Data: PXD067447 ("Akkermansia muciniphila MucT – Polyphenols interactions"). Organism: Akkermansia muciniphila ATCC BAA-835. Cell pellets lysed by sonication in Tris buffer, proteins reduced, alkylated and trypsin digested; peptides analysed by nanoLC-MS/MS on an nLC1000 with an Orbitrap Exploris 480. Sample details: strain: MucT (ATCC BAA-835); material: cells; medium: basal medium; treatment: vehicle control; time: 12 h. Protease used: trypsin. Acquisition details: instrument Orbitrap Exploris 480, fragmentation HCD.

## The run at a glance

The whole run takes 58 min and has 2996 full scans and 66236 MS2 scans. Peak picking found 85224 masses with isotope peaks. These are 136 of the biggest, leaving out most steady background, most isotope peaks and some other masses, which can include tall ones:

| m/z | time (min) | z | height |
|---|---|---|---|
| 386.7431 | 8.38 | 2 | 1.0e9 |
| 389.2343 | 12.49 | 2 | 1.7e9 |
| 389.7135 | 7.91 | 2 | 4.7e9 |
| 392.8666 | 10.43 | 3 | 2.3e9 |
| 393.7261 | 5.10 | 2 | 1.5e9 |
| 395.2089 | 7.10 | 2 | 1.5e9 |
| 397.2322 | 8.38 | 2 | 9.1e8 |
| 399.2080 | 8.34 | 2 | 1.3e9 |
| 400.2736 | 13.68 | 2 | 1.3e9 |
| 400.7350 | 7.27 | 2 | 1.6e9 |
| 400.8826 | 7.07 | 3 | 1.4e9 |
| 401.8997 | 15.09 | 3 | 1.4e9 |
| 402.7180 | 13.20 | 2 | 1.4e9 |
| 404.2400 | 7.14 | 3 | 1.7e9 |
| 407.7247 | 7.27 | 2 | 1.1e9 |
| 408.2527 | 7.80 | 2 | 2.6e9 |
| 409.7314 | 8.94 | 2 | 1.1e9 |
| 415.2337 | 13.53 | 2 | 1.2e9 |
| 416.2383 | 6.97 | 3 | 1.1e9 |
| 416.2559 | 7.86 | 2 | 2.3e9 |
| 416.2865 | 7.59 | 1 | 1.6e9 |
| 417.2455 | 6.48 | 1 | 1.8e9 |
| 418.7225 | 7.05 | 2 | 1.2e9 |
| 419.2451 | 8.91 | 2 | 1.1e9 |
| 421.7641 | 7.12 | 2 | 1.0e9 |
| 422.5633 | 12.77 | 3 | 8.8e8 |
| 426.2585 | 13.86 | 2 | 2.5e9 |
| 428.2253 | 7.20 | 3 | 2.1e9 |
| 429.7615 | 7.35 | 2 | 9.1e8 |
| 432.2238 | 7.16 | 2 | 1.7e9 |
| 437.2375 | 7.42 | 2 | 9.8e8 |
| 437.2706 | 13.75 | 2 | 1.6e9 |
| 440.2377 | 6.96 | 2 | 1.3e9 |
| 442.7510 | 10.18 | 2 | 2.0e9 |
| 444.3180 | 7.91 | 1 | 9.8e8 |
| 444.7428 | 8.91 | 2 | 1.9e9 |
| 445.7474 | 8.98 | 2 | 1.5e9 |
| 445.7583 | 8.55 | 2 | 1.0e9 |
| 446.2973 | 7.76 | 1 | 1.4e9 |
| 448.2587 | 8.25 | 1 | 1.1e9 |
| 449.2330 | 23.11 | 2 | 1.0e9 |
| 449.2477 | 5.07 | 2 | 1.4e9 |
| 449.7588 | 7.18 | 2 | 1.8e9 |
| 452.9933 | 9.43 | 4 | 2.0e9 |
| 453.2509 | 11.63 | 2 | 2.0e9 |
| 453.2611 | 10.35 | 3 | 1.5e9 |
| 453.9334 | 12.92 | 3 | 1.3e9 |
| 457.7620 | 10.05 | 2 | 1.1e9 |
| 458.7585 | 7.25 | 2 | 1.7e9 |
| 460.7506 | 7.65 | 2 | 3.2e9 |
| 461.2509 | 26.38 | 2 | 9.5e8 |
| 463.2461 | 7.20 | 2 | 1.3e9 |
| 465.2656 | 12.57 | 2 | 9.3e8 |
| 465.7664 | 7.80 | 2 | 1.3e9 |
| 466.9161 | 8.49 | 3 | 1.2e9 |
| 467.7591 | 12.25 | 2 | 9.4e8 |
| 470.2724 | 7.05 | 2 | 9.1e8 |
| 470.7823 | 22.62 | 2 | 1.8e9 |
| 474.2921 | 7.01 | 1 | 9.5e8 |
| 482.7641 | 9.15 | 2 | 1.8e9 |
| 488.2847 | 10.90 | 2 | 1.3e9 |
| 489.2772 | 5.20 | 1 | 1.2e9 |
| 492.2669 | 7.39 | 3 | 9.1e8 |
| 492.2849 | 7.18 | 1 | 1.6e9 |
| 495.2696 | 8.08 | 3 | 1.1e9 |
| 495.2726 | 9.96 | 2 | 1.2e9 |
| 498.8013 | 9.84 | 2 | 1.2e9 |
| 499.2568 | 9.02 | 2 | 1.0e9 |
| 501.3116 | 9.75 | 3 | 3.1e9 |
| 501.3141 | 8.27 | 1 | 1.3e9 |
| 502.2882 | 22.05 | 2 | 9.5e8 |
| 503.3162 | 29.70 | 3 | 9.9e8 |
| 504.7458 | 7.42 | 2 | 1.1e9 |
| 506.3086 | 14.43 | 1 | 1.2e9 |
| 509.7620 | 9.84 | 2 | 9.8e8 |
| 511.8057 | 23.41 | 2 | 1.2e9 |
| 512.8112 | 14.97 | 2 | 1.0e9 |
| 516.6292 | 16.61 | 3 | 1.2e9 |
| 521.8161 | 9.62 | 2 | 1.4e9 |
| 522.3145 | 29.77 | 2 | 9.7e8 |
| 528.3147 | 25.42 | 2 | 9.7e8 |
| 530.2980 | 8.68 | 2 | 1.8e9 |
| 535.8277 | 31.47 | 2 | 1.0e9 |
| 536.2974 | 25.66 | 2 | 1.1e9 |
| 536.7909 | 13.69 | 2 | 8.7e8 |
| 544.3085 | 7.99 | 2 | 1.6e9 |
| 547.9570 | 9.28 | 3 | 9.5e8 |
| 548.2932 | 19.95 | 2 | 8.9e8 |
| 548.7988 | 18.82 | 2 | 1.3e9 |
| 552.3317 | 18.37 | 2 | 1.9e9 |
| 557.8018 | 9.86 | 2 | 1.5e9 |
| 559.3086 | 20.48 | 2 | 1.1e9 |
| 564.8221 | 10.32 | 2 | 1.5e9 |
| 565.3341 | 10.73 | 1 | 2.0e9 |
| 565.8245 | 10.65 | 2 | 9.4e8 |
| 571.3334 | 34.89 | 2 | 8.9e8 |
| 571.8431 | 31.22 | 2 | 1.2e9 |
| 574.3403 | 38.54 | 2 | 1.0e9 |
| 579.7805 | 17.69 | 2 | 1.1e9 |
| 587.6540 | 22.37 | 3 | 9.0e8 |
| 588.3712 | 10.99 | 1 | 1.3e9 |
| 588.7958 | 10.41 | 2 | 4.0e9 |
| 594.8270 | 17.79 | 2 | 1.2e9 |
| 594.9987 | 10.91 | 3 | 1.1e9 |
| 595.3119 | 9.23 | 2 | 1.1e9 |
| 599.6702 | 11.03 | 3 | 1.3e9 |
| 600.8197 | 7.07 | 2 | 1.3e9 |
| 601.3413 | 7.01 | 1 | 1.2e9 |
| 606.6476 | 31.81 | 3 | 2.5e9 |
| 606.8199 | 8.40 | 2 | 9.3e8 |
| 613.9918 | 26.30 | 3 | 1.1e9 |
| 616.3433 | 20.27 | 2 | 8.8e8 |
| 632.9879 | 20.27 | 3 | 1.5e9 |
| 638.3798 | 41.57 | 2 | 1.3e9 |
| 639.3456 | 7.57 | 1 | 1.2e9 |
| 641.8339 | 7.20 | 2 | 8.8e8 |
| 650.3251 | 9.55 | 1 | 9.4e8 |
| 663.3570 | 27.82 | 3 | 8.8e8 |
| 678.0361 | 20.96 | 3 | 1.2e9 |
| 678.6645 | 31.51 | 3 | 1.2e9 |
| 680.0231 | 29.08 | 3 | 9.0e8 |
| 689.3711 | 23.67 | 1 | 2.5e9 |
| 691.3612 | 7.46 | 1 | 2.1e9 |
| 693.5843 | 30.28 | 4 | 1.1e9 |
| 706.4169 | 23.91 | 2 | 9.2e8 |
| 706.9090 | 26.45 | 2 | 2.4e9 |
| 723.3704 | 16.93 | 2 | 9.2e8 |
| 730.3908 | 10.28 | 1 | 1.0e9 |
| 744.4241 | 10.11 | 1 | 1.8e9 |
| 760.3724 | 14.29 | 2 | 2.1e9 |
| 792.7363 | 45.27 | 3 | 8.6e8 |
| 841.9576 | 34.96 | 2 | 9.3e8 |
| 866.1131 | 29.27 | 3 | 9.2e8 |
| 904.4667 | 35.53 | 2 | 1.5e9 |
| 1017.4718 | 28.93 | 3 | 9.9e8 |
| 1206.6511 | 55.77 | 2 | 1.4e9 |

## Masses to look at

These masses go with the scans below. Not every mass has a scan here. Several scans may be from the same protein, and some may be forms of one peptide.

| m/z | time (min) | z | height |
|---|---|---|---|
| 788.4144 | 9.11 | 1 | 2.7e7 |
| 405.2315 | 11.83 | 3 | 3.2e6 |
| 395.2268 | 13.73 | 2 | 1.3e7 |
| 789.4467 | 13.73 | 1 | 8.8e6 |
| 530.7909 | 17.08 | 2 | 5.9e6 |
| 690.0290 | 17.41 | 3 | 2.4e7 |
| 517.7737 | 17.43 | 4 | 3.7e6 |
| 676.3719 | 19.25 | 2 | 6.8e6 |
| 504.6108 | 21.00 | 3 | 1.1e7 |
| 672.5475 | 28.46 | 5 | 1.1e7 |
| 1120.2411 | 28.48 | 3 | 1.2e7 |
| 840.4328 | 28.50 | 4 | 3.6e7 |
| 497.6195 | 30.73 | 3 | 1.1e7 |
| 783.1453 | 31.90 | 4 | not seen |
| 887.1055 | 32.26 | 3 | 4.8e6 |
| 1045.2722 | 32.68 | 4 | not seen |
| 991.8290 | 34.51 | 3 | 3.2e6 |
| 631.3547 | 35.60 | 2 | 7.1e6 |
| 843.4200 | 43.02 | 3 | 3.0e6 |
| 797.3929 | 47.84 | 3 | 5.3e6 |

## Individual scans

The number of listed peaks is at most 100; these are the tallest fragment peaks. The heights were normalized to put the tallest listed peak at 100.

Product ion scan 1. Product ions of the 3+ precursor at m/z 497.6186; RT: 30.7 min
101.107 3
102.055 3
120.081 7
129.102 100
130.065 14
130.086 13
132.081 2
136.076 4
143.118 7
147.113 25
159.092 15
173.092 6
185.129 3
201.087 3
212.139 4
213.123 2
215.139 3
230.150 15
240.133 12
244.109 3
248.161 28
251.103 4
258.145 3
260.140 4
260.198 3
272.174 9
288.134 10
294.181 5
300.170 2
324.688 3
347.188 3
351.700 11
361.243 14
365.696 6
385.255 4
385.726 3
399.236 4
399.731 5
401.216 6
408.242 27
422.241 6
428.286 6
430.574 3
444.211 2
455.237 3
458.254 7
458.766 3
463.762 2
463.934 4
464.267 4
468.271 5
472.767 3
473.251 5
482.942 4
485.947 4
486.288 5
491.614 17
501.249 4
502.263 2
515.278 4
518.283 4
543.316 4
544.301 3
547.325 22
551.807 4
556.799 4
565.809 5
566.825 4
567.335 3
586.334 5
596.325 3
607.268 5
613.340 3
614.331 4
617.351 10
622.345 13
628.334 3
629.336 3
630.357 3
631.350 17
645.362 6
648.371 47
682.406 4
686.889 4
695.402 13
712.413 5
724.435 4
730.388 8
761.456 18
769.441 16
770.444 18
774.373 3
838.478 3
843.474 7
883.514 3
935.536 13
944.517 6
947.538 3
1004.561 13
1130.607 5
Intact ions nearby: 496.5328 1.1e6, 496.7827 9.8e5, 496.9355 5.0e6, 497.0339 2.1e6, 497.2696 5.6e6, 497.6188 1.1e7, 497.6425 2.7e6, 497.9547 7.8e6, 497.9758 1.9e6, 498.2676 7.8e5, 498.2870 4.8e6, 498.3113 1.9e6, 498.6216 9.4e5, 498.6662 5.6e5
Proposed sequence: TKEKGWLTWITK (prob. 99%)
From: Outer membrane protein assembly factor BamA (Amuc_1053, B2UQZ4)
Ions assigned: {"129.102": "y(1)-H2O", "648.371": "y(5)", "248.161": "y(2)", "147.113": "y(1)", "547.325": "y(4)", "761.456": "y(6)", "631.350": "y(10)²⁺", "491.614": "precursor-H2O³⁺", "159.092": "imm. W", "230.150": "b(2)", "361.243": "y(3)", "622.345": "b(10)²⁺", "1004.561": "y(8)", "695.402": "y(11)²⁺", "130.086": "y(1)-NH3", "240.133": "KE-H2O internal", "288.134": "TW internal", "272.174": "WL-CO internal", "730.388": "b(6)", "843.474": "b(7)", "365.696": "b(6)²⁺", "401.216": "WLT internal", "944.517": "b(8)", "422.241": "b(7)²⁺", "565.809": "b(9)²⁺", "1130.607": "b(9)", "212.139": "b(2)-H2O", "566.825": "y(9)²⁺", "556.799": "b(9)-H2O²⁺", "464.267": "y(11)³⁺ isotope", "260.140": "TW-CO internal", "463.934": "y(11)³⁺", "501.249": "EKGW internal", "686.889": "y(11)-NH3²⁺", "630.357": "y(5)-H2O", "258.145": "KE internal", "947.538": "y(7)", "324.688": "y(5)²⁺", "244.109": "GW internal", "102.055": "imm. E", "215.139": "LT internal", "613.340": "b(10)-H2O²⁺", "544.301": "b(5)", "472.767": "b(8)²⁺", "101.107": "imm. K", "300.170": "WL internal", "463.762": "b(8)-H2O²⁺", "213.123": "b(2)-NH3", "502.263": "TWIT internal"}

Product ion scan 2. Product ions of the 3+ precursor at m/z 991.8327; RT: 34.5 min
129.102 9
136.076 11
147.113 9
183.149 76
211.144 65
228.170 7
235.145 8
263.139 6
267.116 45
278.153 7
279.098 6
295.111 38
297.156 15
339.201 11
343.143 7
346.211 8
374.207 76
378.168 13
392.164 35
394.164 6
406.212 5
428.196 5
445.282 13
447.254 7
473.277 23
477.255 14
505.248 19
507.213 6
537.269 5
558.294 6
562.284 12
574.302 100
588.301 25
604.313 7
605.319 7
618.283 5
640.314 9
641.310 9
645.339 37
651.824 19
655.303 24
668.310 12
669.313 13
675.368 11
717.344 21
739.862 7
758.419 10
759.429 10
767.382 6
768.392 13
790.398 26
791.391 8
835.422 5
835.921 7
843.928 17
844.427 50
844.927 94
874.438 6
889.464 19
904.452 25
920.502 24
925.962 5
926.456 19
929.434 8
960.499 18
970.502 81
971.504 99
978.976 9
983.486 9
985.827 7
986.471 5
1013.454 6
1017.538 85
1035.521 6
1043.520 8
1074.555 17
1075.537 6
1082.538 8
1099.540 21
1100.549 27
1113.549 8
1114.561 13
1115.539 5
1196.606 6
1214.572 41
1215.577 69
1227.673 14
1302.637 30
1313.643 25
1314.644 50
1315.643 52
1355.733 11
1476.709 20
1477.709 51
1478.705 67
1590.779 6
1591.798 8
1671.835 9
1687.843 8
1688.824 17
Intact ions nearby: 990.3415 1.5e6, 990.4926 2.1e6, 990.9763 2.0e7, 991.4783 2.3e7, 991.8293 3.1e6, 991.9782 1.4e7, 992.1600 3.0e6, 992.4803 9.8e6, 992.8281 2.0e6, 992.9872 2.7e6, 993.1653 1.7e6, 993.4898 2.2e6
Proposed sequence: DYVIRQELPLQSNDPMNAVDLDTAQK (prob. 90%)
From: Outer membrane protein assembly factor BamA (Amuc_1053, B2UQZ4)
Ions assigned: {"1017.538": "b(8)", "1314.644": "b(23)²⁺", "1302.637": "y(12)", "790.398": "y(7)", "904.452": "b(7)", "651.824": "y(12)²⁺", "889.464": "y(8)", "960.499": "y(9)", "1074.555": "y(10)", "1227.673": "b(10)", "378.168": "b(3)", "562.284": "y(5)", "136.076": "imm. Y", "1355.733": "b(11)", "675.368": "y(6)", "1671.835": "b(14)", "129.102": "y(1)-H2O", "978.976": "y(18)²⁺", "147.113": "y(1)", "346.211": "y(3)", "447.254": "y(4)", "985.827": "precursor-H2O³⁺", "279.098": "b(2)", "1035.521": "y(19)²⁺"}
Probable co-eluting peptide: MYPIYVDEPDIAPAQMK (2+, m/z 990.98): y(2) 278.153, b(2) 295.111, b(3) 392.164, y(3) 406.212, b(4) 505.248, y(5) 574.302, y(6) 645.339, b(5) 668.310, y(7) 758.419, b(6) 767.382, y(9) 970.502, y(10) 1099.540, y(11) 1214.572, y(12) 1313.643, y(13) 1476.709

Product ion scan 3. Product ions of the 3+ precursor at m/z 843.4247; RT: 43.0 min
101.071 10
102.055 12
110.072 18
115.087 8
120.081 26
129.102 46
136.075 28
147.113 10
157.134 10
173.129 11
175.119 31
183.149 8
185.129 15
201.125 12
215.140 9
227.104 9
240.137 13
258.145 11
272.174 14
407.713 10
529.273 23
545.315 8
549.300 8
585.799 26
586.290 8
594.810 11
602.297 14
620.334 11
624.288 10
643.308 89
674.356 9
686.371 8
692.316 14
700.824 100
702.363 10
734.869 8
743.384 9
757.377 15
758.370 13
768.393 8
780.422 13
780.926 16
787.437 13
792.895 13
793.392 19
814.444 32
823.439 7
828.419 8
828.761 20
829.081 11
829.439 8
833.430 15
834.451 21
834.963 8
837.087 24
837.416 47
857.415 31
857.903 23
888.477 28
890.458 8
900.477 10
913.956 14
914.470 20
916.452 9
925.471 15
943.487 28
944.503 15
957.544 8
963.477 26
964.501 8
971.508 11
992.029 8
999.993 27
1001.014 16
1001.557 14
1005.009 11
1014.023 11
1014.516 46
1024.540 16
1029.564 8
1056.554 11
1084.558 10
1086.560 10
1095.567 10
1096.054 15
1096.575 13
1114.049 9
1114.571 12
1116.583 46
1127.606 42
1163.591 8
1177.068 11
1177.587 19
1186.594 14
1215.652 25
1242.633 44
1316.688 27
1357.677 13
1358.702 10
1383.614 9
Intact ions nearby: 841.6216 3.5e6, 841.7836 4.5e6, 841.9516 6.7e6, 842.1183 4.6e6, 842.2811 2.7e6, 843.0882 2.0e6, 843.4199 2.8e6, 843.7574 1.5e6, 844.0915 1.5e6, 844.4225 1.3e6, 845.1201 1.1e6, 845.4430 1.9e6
Proposed sequence: SGRIDREQVEDDLAELVTYYR with an M+1 precursor (prob. 99%)
From: Outer membrane protein assembly factor BamA (Amuc_1053, B2UQZ4)
Ions assigned: {"700.824": "b(12)²⁺", "643.308": "b(11)²⁺", "837.416": "precursor-NH3³⁺", "1014.516": "y(8)", "1242.633": "y(10)", "1127.606": "y(9)", "814.444": "y(6)", "175.119": "y(1)", "857.415": "b(15)²⁺", "136.075": "imm. Y", "943.487": "y(7)", "999.993": "y(16)²⁺", "963.477": "b(17)²⁺", "585.799": "b(10)²⁺", "837.087": "precursor-H2O³⁺", "529.273": "b(5)", "793.392": "y(13)²⁺", "925.471": "y(7)-H2O", "757.377": "b(13)²⁺", "185.129": "LA internal", "692.316": "b(12)-NH3²⁺", "913.956": "b(16)²⁺", "602.297": "y(4)", "1357.677": "y(11)", "792.895": "b(14)²⁺", "102.055": "imm. E", "201.125": "VT internal", "173.129": "VT-CO internal", "1005.009": "b(18)-H2O²⁺", "1014.023": "b(18)²⁺", "1177.068": "b(20)²⁺", "407.713": "b(7)²⁺", "101.071": "imm. Q", "157.134": "LA-CO internal", "1114.049": "y(18)²⁺", "1383.614": "b(12)-NH3"}

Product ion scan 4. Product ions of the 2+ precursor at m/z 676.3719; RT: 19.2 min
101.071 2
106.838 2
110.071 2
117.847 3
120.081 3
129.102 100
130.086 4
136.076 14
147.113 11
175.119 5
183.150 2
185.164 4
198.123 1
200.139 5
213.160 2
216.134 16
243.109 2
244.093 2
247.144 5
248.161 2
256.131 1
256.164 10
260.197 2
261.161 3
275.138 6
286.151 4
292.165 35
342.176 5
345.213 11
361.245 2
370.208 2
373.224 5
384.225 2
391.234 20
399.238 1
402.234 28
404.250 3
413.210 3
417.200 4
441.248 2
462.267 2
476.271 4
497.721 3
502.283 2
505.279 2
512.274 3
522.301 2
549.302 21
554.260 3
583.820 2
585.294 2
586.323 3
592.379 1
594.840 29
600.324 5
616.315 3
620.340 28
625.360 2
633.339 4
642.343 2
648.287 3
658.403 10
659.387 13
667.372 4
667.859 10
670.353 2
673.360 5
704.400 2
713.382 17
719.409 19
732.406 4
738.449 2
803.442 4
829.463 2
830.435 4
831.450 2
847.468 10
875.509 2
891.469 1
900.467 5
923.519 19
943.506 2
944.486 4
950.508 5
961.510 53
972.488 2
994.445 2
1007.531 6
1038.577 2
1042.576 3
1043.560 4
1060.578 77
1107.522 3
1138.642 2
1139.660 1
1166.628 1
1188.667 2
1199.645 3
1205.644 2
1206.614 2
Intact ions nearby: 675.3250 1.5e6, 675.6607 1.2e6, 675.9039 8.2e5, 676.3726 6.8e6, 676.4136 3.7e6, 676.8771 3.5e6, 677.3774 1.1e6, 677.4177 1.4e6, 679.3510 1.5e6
Proposed sequence: YKVNQVAFGPTK (prob. 99%)
From: Outer membrane protein assembly factor BamA (Amuc_1053, B2UQZ4)
Ions assigned: {"129.102": "y(1)-H2O", "1060.578": "y(10)", "961.510": "y(9)", "292.165": "b(2)", "594.840": "y(11)²⁺", "402.234": "y(4)", "620.340": "y(6)", "549.302": "y(5)", "391.234": "b(3)", "719.409": "y(7)", "136.076": "imm. Y", "147.113": "y(1)", "345.213": "y(3)", "847.468": "y(8)", "667.859": "precursor-NH3²⁺", "275.138": "b(2)-NH3", "1007.531": "b(9)", "373.224": "b(3)-H2O", "342.176": "VNQ internal", "950.508": "b(8)", "732.406": "b(6)", "944.486": "y(9)-NH3", "667.372": "precursor-H2O²⁺", "1043.560": "y(10)-NH3", "130.086": "y(1)-NH3", "803.442": "b(7)", "633.339": "b(5)", "830.435": "y(8)-NH3", "616.315": "b(5)-NH3", "586.323": "y(11)-NH3²⁺", "120.081": "imm. F", "1042.576": "y(10)-H2O", "243.109": "NQ internal", "384.225": "y(4)-H2O", "505.279": "b(4)", "441.248": "VNQV internal", "1188.667": "y(11)", "248.161": "y(2)", "943.506": "y(9)-H2O", "829.463": "y(8)-H2O", "101.071": "imm. Q", "256.131": "GPT internal"}

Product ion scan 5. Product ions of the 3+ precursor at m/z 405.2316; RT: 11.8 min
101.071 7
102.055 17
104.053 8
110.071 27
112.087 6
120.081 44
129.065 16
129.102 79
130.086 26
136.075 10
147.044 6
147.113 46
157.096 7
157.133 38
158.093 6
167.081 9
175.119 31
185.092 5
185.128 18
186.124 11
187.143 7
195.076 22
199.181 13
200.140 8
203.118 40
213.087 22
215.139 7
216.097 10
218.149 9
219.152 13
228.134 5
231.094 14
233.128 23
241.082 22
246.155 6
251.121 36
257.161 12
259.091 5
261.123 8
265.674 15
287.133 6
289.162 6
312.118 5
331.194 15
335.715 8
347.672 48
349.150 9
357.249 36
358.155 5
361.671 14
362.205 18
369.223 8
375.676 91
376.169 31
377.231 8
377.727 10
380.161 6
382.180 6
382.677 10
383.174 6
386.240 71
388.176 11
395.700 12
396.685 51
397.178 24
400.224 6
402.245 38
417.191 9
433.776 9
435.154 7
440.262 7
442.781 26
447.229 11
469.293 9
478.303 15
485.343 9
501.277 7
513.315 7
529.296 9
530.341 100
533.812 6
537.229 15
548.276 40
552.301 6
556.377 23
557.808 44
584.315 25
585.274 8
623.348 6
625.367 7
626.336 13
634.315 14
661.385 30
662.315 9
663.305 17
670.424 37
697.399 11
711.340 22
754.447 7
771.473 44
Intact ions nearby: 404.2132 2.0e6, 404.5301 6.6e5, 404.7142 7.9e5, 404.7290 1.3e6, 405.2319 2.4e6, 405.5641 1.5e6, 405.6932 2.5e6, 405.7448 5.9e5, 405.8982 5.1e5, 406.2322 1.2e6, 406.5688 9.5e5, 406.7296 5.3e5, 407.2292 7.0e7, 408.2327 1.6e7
Proposed sequence: VGNIRLTGNNR (prob. 90%)
From: Outer membrane protein assembly factor BamA (Amuc_1053, B2UQZ4)
Ions assigned: {"129.102": "a(2)", "557.808": "y(10)²⁺", "175.119": "y(1)", "377.727": "b(7)²⁺", "529.296": "y(9)²⁺", "369.223": "b(7)-NH3²⁺", "157.096": "b(2)", "754.447": "b(7)", "158.093": "y(1)-NH3", "289.162": "y(2)", "112.087": "imm. R-NH3"}

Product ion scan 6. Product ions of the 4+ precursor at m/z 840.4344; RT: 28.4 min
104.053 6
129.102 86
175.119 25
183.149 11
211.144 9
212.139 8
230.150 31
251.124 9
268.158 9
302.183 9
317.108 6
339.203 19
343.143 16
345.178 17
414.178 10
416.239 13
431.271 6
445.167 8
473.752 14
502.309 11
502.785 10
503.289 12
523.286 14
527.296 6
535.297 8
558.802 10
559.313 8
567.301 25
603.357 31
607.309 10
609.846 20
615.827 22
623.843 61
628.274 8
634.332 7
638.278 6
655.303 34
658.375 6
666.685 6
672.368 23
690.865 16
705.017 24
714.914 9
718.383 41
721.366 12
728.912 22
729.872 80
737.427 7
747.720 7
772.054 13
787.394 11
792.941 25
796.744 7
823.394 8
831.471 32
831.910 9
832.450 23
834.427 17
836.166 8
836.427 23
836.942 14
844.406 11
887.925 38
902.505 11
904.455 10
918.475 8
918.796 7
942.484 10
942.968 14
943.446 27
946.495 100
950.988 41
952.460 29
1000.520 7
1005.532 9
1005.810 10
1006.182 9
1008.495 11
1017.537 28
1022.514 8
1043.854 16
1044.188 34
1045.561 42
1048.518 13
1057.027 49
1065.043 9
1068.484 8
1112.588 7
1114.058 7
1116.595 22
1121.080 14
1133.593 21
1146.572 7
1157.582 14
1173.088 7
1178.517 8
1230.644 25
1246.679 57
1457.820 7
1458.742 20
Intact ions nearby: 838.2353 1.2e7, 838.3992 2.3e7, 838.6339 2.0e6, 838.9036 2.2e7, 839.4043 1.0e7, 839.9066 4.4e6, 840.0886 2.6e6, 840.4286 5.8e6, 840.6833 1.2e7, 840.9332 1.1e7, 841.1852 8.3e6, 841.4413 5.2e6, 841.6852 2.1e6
Proposed sequence: TKDYVIRQELPLQSNDPMNAVDLDTAQKR (prob. 99%)
From: Outer membrane protein assembly factor BamA (Amuc_1053, B2UQZ4)
Ions assigned: {"946.495": "y(8)", "729.872": "y(13)²⁺", "623.843": "b(10)²⁺", "1246.679": "b(10)", "1057.027": "y(19)²⁺", "1045.561": "y(9)", "950.988": "b(16)²⁺", "718.383": "y(6)", "887.925": "y(16)²⁺", "655.303": "PLQSND internal", "1044.188": "y(27)³⁺ isotope", "831.471": "y(7)", "230.150": "b(2)", "603.357": "y(5)", "943.446": "y(17)-NH3²⁺", "175.119": "y(1)", "1230.644": "y(11)", "567.301": "b(9)²⁺", "792.941": "b(13)²⁺", "705.017": "y(19)³⁺", "672.368": "b(11)²⁺", "615.827": "y(11)²⁺", "1116.595": "y(10)", "728.912": "b(12)²⁺", "1133.593": "b(9)", "1458.742": "y(13)", "339.203": "PLQ internal", "345.178": "b(3)", "1043.854": "y(27)³⁺", "343.143": "PMN internal", "523.286": "y(9)²⁺", "1157.582": "b(20)²⁺", "473.752": "y(8)²⁺", "1048.518": "y(19)-NH3²⁺", "772.054": "b(20)³⁺", "416.239": "y(7)²⁺", "721.366": "y(13)-NH3²⁺", "503.289": "b(8)²⁺ isotope", "787.394": "y(14)²⁺", "1008.495": "y(18)²⁺", "183.149": "LP-CO internal", "502.309": "y(4)", "844.406": "y(15)²⁺", "942.484": "b(16)-NH3²⁺", "414.178": "PMNA internal", "607.309": "b(5)", "558.802": "y(10)²⁺", "502.785": "b(8)²⁺", "302.183": "y(5)²⁺", "1065.043": "b(18)²⁺", "211.144": "LP internal", "445.167": "QSND internal", "836.166": "precursor-NH3⁴⁺", "212.139": "b(2)-H2O", "628.274": "PMNAVD internal", "634.332": "b(16)³⁺", "104.053": "imm. M", "431.271": "y(3)", "666.685": "b(17)³⁺", "317.108": "SND internal", "527.296": "IRQE internal"}

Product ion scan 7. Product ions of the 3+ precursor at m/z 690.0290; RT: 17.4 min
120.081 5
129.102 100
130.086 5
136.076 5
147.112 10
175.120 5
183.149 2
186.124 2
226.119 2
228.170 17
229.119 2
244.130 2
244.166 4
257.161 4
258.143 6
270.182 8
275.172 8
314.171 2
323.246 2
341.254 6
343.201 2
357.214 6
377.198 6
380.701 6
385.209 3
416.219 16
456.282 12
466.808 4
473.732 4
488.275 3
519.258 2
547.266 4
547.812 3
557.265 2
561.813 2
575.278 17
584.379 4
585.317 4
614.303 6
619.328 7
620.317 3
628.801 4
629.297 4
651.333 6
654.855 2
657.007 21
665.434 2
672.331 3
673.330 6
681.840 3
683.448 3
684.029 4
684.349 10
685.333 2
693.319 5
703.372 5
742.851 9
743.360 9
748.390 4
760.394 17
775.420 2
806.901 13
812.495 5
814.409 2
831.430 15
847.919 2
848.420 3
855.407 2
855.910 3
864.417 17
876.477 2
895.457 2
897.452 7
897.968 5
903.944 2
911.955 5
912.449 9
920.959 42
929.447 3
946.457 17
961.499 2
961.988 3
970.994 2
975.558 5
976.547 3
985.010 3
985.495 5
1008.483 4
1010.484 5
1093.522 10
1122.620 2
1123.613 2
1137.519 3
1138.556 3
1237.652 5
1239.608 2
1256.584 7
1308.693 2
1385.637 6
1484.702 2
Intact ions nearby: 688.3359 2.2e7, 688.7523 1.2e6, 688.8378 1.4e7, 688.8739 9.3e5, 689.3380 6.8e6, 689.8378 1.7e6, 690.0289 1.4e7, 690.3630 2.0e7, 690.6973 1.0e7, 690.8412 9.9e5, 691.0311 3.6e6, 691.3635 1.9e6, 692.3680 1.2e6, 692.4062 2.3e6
Proposed sequence: VKLDKVEYFDAGKGNEQK (prob. 99%)
From: Outer membrane protein assembly factor BamA (Amuc_1053, B2UQZ4)
Ions assigned: {"129.102": "y(1)-H2O", "920.959": "y(16)²⁺", "657.007": "y(17)³⁺", "946.457": "y(9)", "575.278": "y(5)", "228.170": "b(2)", "760.394": "y(7)", "864.417": "y(15)²⁺", "416.219": "y(8)²⁺", "831.430": "y(8)", "806.901": "y(14)²⁺", "456.282": "b(4)", "684.349": "precursor-NH3³⁺", "147.112": "y(1)", "1093.522": "y(10)", "912.449": "y(16)-NH3²⁺", "743.360": "y(7)-NH3", "742.851": "y(13)²⁺", "275.172": "y(2)", "619.328": "b(10)²⁺", "897.452": "b(16)²⁺", "1256.584": "y(11)", "341.254": "b(3)", "258.143": "y(2)-NH3", "380.701": "y(7)²⁺", "614.303": "y(16)³⁺", "357.214": "KLD internal", "1385.637": "y(12)", "120.081": "imm. F", "975.558": "b(8)", "693.319": "y(12)²⁺", "130.086": "y(1)-NH3", "911.955": "y(16)-H2O²⁺", "136.076": "imm. Y", "703.372": "y(6)", "1237.652": "b(10)", "812.495": "b(7)", "547.266": "y(10)²⁺", "629.297": "y(11)²⁺ isotope", "684.029": "precursor-H2O³⁺", "473.732": "y(9)²⁺", "584.379": "b(5)", "628.801": "y(11)²⁺", "257.161": "y(2)-H2O", "683.448": "b(6)", "985.010": "y(17)²⁺", "855.910": "y(15)-NH3²⁺", "488.275": "b(8)²⁺", "961.499": "b(17)²⁺", "186.124": "GK internal", "244.130": "DK internal", "323.246": "b(3)-H2O", "1484.702": "y(13)", "1308.693": "b(11)", "665.434": "b(6)-H2O", "557.265": "y(5)-H2O", "561.813": "b(9)²⁺", "654.855": "b(11)²⁺", "855.407": "y(15)-H2O²⁺", "814.409": "y(8)-NH3", "1122.620": "b(9)", "229.119": "LD internal"}

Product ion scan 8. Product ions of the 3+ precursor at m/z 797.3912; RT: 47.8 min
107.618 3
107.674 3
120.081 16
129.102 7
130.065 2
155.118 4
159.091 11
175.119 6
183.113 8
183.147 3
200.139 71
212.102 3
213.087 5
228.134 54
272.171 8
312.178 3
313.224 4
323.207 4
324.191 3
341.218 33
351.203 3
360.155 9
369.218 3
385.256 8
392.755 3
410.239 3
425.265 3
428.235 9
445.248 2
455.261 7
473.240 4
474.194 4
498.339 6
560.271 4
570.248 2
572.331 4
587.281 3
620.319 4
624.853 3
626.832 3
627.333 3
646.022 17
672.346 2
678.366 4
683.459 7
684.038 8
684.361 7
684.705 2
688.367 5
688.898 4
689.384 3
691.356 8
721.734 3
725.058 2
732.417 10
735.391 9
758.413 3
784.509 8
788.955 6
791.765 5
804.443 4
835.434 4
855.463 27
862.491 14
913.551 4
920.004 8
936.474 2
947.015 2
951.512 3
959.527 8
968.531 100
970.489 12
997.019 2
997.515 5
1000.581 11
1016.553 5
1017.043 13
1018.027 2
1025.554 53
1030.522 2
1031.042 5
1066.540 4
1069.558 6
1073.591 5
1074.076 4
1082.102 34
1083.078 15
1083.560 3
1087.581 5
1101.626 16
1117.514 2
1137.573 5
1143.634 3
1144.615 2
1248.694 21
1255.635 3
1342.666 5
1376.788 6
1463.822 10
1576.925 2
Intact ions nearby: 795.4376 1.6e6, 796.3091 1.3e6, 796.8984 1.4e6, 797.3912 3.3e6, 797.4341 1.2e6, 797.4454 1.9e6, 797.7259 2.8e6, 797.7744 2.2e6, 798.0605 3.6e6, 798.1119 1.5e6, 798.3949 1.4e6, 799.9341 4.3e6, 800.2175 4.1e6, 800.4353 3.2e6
Proposed sequence: VGFETQDASISWVDPWFLHR (prob. 90%)
From: Outer membrane protein assembly factor BamA (Amuc_1053, B2UQZ4)
Ions assigned: {"855.463": "y(6)", "120.081": "imm. F", "970.489": "y(7)", "159.091": "imm. W", "428.235": "y(6)²⁺", "129.102": "a(2)", "1069.558": "y(8)", "175.119": "y(1)", "1342.666": "y(10)", "572.331": "y(4)", "758.413": "y(5)", "1255.635": "y(9)", "425.265": "y(3)", "312.178": "y(2)", "1117.514": "b(11)-H2O"}

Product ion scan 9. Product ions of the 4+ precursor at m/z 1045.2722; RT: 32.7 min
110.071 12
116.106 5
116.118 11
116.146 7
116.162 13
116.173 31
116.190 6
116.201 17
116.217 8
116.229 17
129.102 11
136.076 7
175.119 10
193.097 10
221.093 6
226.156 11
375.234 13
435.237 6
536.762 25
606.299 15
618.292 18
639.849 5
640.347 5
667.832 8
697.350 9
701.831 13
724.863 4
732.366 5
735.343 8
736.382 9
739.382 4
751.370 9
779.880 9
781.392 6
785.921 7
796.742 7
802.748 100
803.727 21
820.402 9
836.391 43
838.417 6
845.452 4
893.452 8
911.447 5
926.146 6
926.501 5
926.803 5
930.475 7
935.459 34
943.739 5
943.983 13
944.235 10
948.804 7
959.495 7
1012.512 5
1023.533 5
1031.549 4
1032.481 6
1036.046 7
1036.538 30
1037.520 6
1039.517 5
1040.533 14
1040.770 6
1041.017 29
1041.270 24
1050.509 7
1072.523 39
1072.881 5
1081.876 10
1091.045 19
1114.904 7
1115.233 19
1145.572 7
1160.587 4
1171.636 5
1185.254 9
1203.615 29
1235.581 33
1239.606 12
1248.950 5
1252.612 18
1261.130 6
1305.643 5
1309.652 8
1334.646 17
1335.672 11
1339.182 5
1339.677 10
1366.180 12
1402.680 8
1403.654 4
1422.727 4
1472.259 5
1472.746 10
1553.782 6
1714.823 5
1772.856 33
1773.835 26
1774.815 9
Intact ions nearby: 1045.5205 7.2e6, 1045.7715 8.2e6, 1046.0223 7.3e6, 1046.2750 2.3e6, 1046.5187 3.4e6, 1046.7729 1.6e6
Proposed sequence: GYADASVRPDIQEVGVDPKTGYGQINIVYHVTEGNPYR (prob. 99%)
From: Outer membrane protein assembly factor BamA (Amuc_1053, B2UQZ4)
Ions assigned: {"802.748": "y(21)³⁺", "836.391": "y(7)", "1072.523": "y(9)", "935.459": "y(8)", "1235.581": "y(10)", "1772.856": "b(17)", "1041.017": "precursor-NH3⁴⁺", "1203.615": "y(21)²⁺", "536.762": "y(9)²⁺", "1041.270": "precursor-NH3⁴⁺ isotope", "1091.045": "y(19)²⁺", "1115.233": "b(31)³⁺ isotope", "618.292": "y(10)²⁺", "1252.612": "b(24)²⁺", "1334.646": "y(11)", "606.299": "y(5)", "1040.533": "y(18)²⁺", "701.831": "b(13)²⁺", "110.071": "imm. H", "1366.180": "b(26)²⁺", "226.156": "PK internal", "1081.876": "b(30)³⁺", "175.119": "y(1)", "1339.677": "y(24)²⁺ isotope", "193.097": "a(2)", "751.370": "b(14)²⁺", "779.880": "b(15)²⁺", "820.402": "b(8)", "667.832": "y(11)²⁺", "735.343": "y(6)", "893.452": "y(15)-NH3²⁺", "1402.680": "b(13)", "1114.904": "b(31)³⁺", "1145.572": "b(11)", "948.804": "b(27)³⁺", "930.475": "y(16)²⁺", "136.076": "imm. Y", "1553.782": "b(29)²⁺", "221.093": "b(2)", "1032.481": "b(10)", "435.237": "y(3)", "1040.770": "precursor-H2O⁴⁺", "781.392": "y(13)²⁺", "1261.130": "y(22)²⁺", "926.146": "y(25)³⁺", "1472.259": "b(28)²⁺", "1339.182": "y(24)²⁺", "1422.727": "b(27)²⁺"}

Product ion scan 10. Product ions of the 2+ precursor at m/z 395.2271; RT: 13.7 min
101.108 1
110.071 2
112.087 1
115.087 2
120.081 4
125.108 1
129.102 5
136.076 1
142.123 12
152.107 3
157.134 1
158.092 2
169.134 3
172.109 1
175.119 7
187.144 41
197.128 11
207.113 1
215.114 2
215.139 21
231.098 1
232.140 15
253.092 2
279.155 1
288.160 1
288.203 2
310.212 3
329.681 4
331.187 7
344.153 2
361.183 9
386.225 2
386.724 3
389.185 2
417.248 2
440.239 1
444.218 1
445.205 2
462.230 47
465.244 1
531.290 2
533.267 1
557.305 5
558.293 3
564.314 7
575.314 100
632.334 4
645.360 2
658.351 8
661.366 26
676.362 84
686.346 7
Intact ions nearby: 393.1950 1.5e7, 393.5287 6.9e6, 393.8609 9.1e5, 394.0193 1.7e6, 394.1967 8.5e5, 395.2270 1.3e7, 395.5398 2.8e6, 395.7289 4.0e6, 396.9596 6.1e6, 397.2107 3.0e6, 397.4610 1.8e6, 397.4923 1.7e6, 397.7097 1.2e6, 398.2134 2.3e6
Proposed sequence: ITLTEGR (prob. 99%)
From: Outer membrane protein assembly factor BamA (Amuc_1053, B2UQZ4)
Ions assigned: {"575.314": "y(5)", "676.362": "y(6)", "462.230": "y(4)", "187.144": "a(2)", "215.139": "b(2)", "232.140": "y(2)", "197.128": "b(2)-H2O", "361.183": "y(3)", "658.351": "y(6)-H2O", "175.119": "y(1)", "557.305": "y(5)-H2O", "329.681": "y(6)-H2O²⁺", "558.293": "y(5)-NH3", "310.212": "b(3)-H2O", "386.225": "precursor-H2O²⁺", "445.205": "y(4)-NH3", "215.114": "y(2)-NH3", "158.092": "y(1)-NH3", "344.153": "y(3)-NH3", "288.160": "y(5)²⁺", "112.087": "imm. R-NH3", "279.155": "y(5)-H2O²⁺", "444.218": "y(4)-H2O", "231.098": "TE internal"}

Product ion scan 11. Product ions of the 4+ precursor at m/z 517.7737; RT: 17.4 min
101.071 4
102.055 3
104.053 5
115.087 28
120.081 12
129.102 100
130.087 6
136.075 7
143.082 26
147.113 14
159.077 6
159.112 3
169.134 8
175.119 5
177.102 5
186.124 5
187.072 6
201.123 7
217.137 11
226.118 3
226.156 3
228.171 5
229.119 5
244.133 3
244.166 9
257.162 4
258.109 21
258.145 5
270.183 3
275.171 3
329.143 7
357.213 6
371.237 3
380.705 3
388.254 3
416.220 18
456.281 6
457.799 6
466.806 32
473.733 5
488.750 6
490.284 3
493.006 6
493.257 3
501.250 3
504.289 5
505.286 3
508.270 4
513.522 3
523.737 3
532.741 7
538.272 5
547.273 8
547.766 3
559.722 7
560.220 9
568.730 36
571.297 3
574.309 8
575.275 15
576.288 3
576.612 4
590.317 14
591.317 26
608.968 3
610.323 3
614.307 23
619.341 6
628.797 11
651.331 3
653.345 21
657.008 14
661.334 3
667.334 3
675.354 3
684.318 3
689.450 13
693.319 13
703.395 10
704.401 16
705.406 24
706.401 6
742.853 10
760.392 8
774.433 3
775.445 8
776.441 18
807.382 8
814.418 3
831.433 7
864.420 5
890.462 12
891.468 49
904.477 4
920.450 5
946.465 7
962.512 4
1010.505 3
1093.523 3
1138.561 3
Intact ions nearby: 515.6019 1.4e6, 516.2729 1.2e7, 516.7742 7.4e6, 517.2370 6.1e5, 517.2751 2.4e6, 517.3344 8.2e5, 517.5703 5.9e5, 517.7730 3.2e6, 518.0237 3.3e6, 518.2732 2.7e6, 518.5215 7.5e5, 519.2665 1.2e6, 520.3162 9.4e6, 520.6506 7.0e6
Same neutral mass as scan 7, at another charge and at about the same time. The peaks in common include that scan's y(10), y(10)²⁺, y(11)²⁺, y(12)²⁺, y(13)²⁺, y(15)²⁺, y(16)³⁺ and y(17)³⁺.
Proposed sequence: VKLDKVEYFDAGKGNEQK (prob. 99%)
From: Outer membrane protein assembly factor BamA (Amuc_1053, B2UQZ4)
Ions assigned: {"129.102": "y(1)-H2O", "614.307": "y(16)³⁺", "416.220": "y(8)²⁺", "575.275": "y(5)", "147.113": "y(1)", "657.008": "y(17)³⁺", "693.319": "y(12)²⁺", "120.081": "imm. F", "628.797": "y(11)²⁺", "742.853": "y(13)²⁺", "760.392": "y(7)", "547.273": "y(10)²⁺", "831.433": "y(8)", "946.465": "y(9)", "136.075": "imm. Y", "130.087": "y(1)-NH3", "493.006": "y(17)⁴⁺", "357.213": "KLD internal", "456.281": "b(4)", "258.145": "y(2)-NH3", "538.272": "y(14)³⁺", "228.171": "b(2)", "864.420": "y(15)²⁺", "473.733": "y(9)²⁺", "101.071": "imm. Q", "576.612": "y(15)³⁺", "257.162": "y(2)-H2O", "275.171": "y(2)", "493.257": "y(17)⁴⁺ isotope", "380.705": "y(7)²⁺", "102.055": "imm. E", "684.318": "y(12)-H2O²⁺", "1093.523": "y(10)", "610.323": "b(10)-H2O²⁺", "513.522": "precursor-NH3⁴⁺"}

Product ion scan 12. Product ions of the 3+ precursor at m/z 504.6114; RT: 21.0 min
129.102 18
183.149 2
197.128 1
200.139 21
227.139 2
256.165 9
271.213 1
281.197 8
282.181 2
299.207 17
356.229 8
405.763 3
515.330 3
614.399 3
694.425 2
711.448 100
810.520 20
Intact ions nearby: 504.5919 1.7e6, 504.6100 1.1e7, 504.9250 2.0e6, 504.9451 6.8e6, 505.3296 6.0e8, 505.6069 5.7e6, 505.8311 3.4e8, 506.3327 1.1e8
Proposed sequence: VKLDKVEYFDAGK (prob. 60%)
From: Outer membrane protein assembly factor BamA (Amuc_1053, B2UQZ4), if the peptide is right
Ions assigned: {"129.102": "y(1)-H2O"}
Probable co-eluting peptide: AKVPVINLR (2+, m/z 505.33): b(2) 200.139, b(3) 299.207, y(4) 515.330, y(5) 614.399, y(6) 711.448, y(7) 810.520

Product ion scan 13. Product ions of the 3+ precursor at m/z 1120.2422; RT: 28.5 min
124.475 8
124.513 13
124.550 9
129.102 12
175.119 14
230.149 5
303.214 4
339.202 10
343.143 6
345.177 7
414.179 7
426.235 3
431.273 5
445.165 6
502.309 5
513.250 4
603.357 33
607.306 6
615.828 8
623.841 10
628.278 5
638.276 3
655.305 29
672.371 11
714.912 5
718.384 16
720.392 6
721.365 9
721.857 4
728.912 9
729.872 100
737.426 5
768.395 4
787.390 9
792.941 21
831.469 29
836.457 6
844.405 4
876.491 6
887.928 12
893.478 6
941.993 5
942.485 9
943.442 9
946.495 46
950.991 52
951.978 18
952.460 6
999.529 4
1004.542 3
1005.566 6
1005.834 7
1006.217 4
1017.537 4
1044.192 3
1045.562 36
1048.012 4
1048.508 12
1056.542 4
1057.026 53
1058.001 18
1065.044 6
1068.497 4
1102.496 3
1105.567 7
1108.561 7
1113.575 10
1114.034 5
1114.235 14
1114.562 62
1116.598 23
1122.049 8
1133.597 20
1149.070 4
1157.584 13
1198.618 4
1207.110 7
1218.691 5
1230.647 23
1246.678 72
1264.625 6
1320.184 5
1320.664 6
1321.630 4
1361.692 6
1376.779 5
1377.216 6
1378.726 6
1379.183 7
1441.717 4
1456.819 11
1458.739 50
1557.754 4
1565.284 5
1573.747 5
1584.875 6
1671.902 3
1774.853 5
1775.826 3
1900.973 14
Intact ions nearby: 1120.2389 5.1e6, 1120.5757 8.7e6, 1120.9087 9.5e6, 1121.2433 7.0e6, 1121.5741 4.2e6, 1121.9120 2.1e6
The same neutral mass as scan 6, in a different charge state and at about the same time. The peaks in common include that scan's y(11), y(11)²⁺, y(13), y(13)²⁺, y(14)²⁺, y(15)²⁺, y(16)²⁺ and y(19)²⁺.
Proposed sequence: TKDYVIRQELPLQSNDPMNAVDLDTAQKR (prob. 99%)
From: Outer membrane protein assembly factor BamA (Amuc_1053, B2UQZ4)
Ions assigned: {"729.872": "y(13)²⁺", "1246.678": "b(10)", "1114.562": "precursor-NH3³⁺", "1057.026": "y(19)²⁺", "950.991": "b(16)²⁺", "1458.739": "y(13)", "946.495": "y(8)", "1045.562": "y(9)", "603.357": "y(5)", "655.305": "PLQSND internal", "831.469": "y(7)", "1116.598": "y(10)", "1230.647": "y(11)", "792.941": "b(13)²⁺", "1133.597": "b(9)", "718.384": "y(6)", "175.119": "y(1)", "1114.235": "precursor-H2O³⁺", "1900.973": "b(16)", "1157.584": "b(20)²⁺", "1048.508": "y(19)-NH3²⁺", "887.928": "y(16)²⁺", "672.371": "b(11)²⁺", "1456.819": "b(12)", "1113.575": "y(20)²⁺", "339.202": "PLQ internal", "623.841": "b(10)²⁺", "942.485": "b(16)-NH3²⁺", "721.365": "y(13)-NH3²⁺", "787.390": "y(14)²⁺", "943.442": "y(17)-NH3²⁺", "728.912": "b(12)²⁺", "1122.049": "b(19)²⁺", "615.828": "y(11)²⁺", "414.179": "PMNA internal", "1207.110": "b(21)²⁺", "345.177": "b(3)", "1584.875": "b(13)", "1065.044": "b(18)²⁺", "876.491": "b(7)", "1264.625": "b(22)²⁺", "343.143": "PMN internal", "893.478": "b(15)²⁺", "836.457": "b(14)²⁺", "445.165": "QSND internal", "1361.692": "y(12)", "607.306": "b(5)", "720.392": "b(6)", "230.149": "b(2)", "502.309": "y(4)", "628.278": "PMNAVD internal", "1573.747": "y(14)", "1774.853": "y(16)", "1565.284": "y(27)²⁺", "1218.691": "a(10)", "941.993": "b(16)-H2O²⁺", "431.273": "y(3)", "999.529": "b(17)²⁺", "303.214": "y(2)", "1149.070": "b(20)-NH3²⁺", "844.405": "y(15)²⁺", "1441.717": "y(13)-NH3", "513.250": "PMNAV internal", "1048.012": "y(19)-H2O²⁺", "1671.902": "b(14)", "426.235": "PLQS internal", "1004.542": "b(8)"}

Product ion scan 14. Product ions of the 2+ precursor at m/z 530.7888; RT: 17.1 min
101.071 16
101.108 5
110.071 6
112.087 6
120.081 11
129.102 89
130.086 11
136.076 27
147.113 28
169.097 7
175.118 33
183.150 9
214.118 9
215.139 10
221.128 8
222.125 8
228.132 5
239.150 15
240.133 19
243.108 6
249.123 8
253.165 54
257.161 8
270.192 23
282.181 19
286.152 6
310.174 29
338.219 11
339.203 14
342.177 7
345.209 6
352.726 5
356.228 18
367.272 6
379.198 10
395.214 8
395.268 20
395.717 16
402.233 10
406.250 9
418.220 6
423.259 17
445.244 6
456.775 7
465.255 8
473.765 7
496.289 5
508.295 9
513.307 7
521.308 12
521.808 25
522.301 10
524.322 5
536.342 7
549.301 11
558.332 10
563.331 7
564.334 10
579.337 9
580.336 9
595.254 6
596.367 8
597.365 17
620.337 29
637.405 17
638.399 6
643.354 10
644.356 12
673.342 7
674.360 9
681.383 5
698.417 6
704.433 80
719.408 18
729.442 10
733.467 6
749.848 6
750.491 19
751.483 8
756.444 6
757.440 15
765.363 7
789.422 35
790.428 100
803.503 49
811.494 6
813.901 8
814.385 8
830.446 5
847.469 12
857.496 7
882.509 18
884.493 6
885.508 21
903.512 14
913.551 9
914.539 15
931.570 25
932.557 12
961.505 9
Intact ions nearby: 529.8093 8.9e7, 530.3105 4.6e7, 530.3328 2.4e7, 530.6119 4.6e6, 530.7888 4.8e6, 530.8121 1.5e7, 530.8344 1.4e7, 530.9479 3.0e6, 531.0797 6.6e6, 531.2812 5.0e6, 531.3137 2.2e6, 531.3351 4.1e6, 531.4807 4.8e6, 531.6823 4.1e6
Relative to scan 4, this peptide measures about 291.17 Da lighter. The peaks in common include that scan's y(1), y(3), y(4), y(5), y(6), y(7), y(8) and y(9). Moved by the same mass: scan 4's b(4) to 214.118 (b(2) here), b(5) to 342.177 (b(3) here).
Proposed sequence: VNQVAFGPTK (prob. 90%)
From: Outer membrane protein assembly factor BamA (Amuc_1053, B2UQZ4)
Ions assigned: {"129.102": "y(1)-H2O", "620.337": "y(6)", "147.113": "y(1)", "719.408": "y(7)", "101.071": "imm. Q", "847.469": "y(8)", "120.081": "imm. F", "549.301": "y(5)", "130.086": "y(1)-NH3", "402.233": "y(4)", "214.118": "b(2)", "961.505": "y(9)", "342.177": "b(3)", "345.209": "y(3)", "830.446": "y(8)-NH3", "101.108": "imm. K"}
Probable co-eluting peptide: KQVPAILYK (2+, m/z 530.33): b(2) 257.161, y(2) 310.174, b(3) 356.228, y(3) 423.259, y(4) 536.342, b(6) 637.405, y(6) 704.433, y(7) 803.503, b(8) 913.551

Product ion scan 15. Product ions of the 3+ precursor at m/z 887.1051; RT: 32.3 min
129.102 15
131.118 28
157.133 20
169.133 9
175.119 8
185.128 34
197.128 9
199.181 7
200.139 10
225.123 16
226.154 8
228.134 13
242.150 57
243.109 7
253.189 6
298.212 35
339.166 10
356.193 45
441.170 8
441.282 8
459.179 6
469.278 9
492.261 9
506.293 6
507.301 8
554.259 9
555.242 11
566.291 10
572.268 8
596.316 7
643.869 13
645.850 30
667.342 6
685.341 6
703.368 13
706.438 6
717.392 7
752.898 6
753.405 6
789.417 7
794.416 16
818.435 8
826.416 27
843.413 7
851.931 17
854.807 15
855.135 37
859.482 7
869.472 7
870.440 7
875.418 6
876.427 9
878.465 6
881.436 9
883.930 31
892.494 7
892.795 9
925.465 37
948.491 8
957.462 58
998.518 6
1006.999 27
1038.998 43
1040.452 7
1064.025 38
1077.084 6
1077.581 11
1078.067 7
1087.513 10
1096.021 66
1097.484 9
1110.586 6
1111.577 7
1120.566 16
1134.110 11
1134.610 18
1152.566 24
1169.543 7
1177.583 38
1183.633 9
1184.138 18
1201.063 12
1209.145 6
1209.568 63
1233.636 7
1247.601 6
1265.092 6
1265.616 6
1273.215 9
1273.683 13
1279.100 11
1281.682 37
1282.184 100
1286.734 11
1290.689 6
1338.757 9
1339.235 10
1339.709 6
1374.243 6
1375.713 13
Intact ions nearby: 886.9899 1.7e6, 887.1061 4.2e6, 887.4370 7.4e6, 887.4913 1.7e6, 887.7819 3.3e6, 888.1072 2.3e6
Proposed sequence: LQNLNYFDM[Oxidation]VDVAQVGSTRPGYR (prob. 99%)
From: Outer membrane protein assembly factor BamA (Amuc_1053, B2UQZ4)
Ions assigned: {"1096.021": "y(19)²⁺", "1209.568": "y(21)²⁺", "957.462": "y(17)²⁺", "242.150": "b(2)", "356.193": "b(3)", "1038.998": "y(18)²⁺", "1177.583": "y(21)-CH4SO²⁺", "925.465": "y(17)-CH4SO²⁺", "883.930": "y(16)²⁺", "645.850": "y(12)²⁺", "1006.999": "y(18)-CH4SO²⁺", "826.416": "y(15)²⁺", "1152.566": "y(20)²⁺", "851.931": "y(16)-CH4SO²⁺", "794.416": "y(15)-CH4SO²⁺", "225.123": "b(2)-NH3", "1120.566": "y(20)-CH4SO²⁺", "703.368": "y(13)²⁺", "1201.063": "y(21)-NH3²⁺", "1087.513": "y(19)-NH3²⁺", "566.291": "b(5)-NH3", "339.166": "b(3)-NH3", "492.261": "y(4)", "881.436": "precursor-NH3³⁺", "876.427": "b(7)-NH3", "469.278": "b(4)", "175.119": "y(1)", "441.282": "a(4)", "818.435": "y(7)-H2O", "596.316": "y(11)²⁺", "1265.092": "y(22)-NH3²⁺", "1290.689": "y(12)", "753.405": "y(14)²⁺ isotope", "752.898": "y(14)²⁺", "875.418": "y(16)-NH3²⁺"}

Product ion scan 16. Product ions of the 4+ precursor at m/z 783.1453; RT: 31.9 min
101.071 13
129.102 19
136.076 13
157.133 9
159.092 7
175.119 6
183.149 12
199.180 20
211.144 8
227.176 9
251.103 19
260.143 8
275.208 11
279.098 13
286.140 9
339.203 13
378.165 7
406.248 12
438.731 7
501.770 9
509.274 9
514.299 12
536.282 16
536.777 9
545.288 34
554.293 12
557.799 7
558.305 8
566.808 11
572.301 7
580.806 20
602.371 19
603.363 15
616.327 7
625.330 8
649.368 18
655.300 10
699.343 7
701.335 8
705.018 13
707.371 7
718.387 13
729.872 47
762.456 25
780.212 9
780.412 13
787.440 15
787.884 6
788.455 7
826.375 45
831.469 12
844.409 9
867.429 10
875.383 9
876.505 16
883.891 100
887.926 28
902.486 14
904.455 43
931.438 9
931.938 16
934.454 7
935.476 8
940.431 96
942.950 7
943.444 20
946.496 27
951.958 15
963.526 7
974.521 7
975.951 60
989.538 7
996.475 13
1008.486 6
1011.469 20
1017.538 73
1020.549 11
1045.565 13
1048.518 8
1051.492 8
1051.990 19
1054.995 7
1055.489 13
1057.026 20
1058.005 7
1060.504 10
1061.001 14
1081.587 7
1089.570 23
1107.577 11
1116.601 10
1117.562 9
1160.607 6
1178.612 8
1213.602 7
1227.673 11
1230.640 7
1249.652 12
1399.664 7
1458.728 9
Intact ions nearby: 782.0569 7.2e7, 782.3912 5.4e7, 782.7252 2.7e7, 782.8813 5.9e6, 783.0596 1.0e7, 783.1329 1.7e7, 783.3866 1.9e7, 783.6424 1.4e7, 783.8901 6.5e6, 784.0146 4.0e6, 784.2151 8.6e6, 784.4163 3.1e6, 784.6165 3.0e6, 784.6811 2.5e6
Compared with scan 2, the neutral mass is about 156.08 Da heavier. Recurring here: scan 2's b(2), b(3), b(7), b(8) and b(10). Moved by the same mass, divided by the ion's charge: that scan's y(7) to 946.496 (y(8) here), y(10) to 1230.640 (y(11) here), y(12) to 1458.728 (y(13) here), y(12)²⁺ to 729.872 (y(13)²⁺ here), y(18)²⁺ to 1057.026 (y(19)²⁺ here).
Proposed sequence: DYVIRQELPLQSNDPMNAVDLDTAQKR (prob. 99%)
From: Outer membrane protein assembly factor BamA (Amuc_1053, B2UQZ4)
Ions assigned: {"1017.538": "b(8)", "729.872": "y(13)²⁺", "904.455": "b(7)", "887.926": "y(16)²⁺", "946.496": "y(8)", "943.444": "y(17)-NH3²⁺", "1057.026": "y(19)²⁺", "251.103": "a(2)", "951.958": "y(17)²⁺", "603.363": "y(5)", "1045.565": "y(9)", "101.071": "imm. Q", "279.098": "b(2)", "339.203": "PLQ internal", "718.387": "y(6)", "136.076": "imm. Y", "705.018": "y(19)³⁺", "831.469": "y(7)", "1227.673": "b(10)", "1116.601": "y(10)", "509.274": "b(8)²⁺", "286.140": "AVD internal", "1458.728": "y(13)", "844.409": "y(15)²⁺", "558.305": "b(9)²⁺ isotope", "1048.518": "y(19)-NH3²⁺", "557.799": "b(9)²⁺", "1230.640": "y(11)", "942.950": "y(17)-H2O²⁺", "378.165": "b(3)", "989.538": "a(8)", "175.119": "y(1)"}

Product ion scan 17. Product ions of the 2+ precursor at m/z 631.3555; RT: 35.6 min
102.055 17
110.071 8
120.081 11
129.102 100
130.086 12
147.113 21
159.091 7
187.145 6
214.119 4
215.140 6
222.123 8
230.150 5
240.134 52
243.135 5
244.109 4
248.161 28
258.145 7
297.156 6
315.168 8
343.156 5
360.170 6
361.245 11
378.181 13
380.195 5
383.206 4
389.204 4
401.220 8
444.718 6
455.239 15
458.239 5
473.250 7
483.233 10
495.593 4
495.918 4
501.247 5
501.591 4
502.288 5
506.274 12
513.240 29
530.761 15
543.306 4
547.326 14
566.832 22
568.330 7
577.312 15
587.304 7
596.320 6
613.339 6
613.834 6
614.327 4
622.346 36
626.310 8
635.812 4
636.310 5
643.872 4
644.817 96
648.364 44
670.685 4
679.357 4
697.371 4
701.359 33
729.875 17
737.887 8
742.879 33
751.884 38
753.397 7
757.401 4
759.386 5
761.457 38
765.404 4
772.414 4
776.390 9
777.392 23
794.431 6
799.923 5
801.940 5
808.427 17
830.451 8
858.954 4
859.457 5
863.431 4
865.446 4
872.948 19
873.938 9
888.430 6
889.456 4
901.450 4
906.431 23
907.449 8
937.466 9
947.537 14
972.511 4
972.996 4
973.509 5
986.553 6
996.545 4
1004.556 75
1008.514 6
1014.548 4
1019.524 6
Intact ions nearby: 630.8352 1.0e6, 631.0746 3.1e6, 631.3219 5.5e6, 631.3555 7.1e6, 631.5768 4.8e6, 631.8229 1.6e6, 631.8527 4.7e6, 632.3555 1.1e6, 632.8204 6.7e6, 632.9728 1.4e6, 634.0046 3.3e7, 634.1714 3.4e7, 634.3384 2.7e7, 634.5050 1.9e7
Relative to scan 1, this peptide measures about 229.14 Da lighter. Shared peaks include scan 1's y(2), y(3), y(4), y(5), y(6), y(7), y(8) and y(9)²⁺. Shifted by that mass: that scan's b(5) to 315.168 (b(3) here), b(6) to 501.247 (b(4) here), b(7) to 614.327 (b(5) here), b(9) to 901.450 (b(7) here).
Proposed sequence: EKGWLTWITK (prob. 90%)
From: Outer membrane protein assembly factor BamA (Amuc_1053, B2UQZ4)
Ions assigned: {"129.102": "y(1)-H2O", "1004.556": "y(8)", "240.134": "b(2)-H2O", "648.364": "y(5)", "761.457": "y(6)", "622.346": "precursor-H2O²⁺", "248.161": "y(2)", "566.832": "y(9)²⁺", "147.113": "y(1)", "102.055": "a(1)", "947.537": "y(7)", "547.326": "y(4)", "130.086": "y(1)-NH3", "361.245": "y(3)", "483.233": "b(4)-H2O", "315.168": "b(3)", "401.220": "WLT internal", "159.091": "imm. W", "473.250": "a(4)", "258.145": "b(2)", "596.320": "b(5)-H2O", "297.156": "b(3)-H2O", "986.553": "y(8)-H2O", "458.239": "GWLT internal", "230.150": "a(2)", "501.247": "b(4)", "614.327": "b(5)", "996.545": "b(8)-H2O", "1014.548": "b(8)", "697.371": "b(6)-H2O", "383.206": "WLT-H2O internal", "901.450": "b(7)"}
Probable co-eluting peptide: RPGSDLRYDLDITLEEAAKGCAK (4+, m/z 631.07): y(4) 378.181, y(5) 506.274, b(5) 513.240, y(6) 577.312, y(8) 777.392, y(9) 906.431, y(10) 1019.524

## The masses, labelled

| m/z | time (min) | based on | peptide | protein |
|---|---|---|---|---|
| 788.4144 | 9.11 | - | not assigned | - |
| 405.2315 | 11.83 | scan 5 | VGNIRLTGNNR | Outer membrane protein assembly factor BamA (B2UQZ4) |
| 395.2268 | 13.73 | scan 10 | ITLTEGR | Outer membrane protein assembly factor BamA (B2UQZ4) |
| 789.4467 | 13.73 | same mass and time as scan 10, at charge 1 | ITLTEGR | Outer membrane protein assembly factor BamA (B2UQZ4) |
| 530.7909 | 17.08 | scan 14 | VNQVAFGPTK | Outer membrane protein assembly factor BamA (B2UQZ4) |
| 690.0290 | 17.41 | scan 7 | VKLDKVEYFDAGKGNEQK | Outer membrane protein assembly factor BamA (B2UQZ4) |
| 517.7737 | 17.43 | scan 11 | VKLDKVEYFDAGKGNEQK | Outer membrane protein assembly factor BamA (B2UQZ4) |
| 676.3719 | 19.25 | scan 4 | YKVNQVAFGPTK | Outer membrane protein assembly factor BamA (B2UQZ4) |
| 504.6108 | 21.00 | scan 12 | VKLDKVEYFDAGK (uncertain) | Outer membrane protein assembly factor BamA (B2UQZ4), if the peptide is right |
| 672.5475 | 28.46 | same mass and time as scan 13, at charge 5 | TKDYVIRQELPLQSNDPMNAVDLDTAQKR | Outer membrane protein assembly factor BamA (B2UQZ4) |
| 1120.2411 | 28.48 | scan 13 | TKDYVIRQELPLQSNDPMNAVDLDTAQKR | Outer membrane protein assembly factor BamA (B2UQZ4) |
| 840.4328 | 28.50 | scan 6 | TKDYVIRQELPLQSNDPMNAVDLDTAQKR | Outer membrane protein assembly factor BamA (B2UQZ4) |
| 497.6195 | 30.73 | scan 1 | TKEKGWLTWITK | Outer membrane protein assembly factor BamA (B2UQZ4) |
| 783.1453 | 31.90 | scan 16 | DYVIRQELPLQSNDPMNAVDLDTAQKR | Outer membrane protein assembly factor BamA (B2UQZ4) |
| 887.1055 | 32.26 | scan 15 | LQNLNYFDM[Oxidation]VDVAQVGSTRPGYR | Outer membrane protein assembly factor BamA (B2UQZ4) |
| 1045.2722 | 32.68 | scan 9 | GYADASVRPDIQEVGVDPKTGYGQINIVYHVTEGNPYR | Outer membrane protein assembly factor BamA (B2UQZ4) |
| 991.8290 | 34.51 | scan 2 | DYVIRQELPLQSNDPMNAVDLDTAQK | Outer membrane protein assembly factor BamA (B2UQZ4) |
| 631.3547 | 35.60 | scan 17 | EKGWLTWITK | Outer membrane protein assembly factor BamA (B2UQZ4) |
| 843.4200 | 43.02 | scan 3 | SGRIDREQVEDDLAELVTYYR with an M+1 precursor | Outer membrane protein assembly factor BamA (B2UQZ4) |
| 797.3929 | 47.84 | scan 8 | VGFETQDASISWVDPWFLHR | Outer membrane protein assembly factor BamA (B2UQZ4) |

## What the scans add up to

- Scans 1, 2, 3, 4, 5, 6, 7, 8, 9, 10, 11, 13, 14, 15, 16 and 17: 14 peptides of Outer membrane protein assembly factor BamA (Amuc_1053, B2UQZ4). These scans cover residues 242-274, 281-298, 303-309, 311-322, 361-461 and 519-538 of its 807 residues. Scan 12 may belong here too.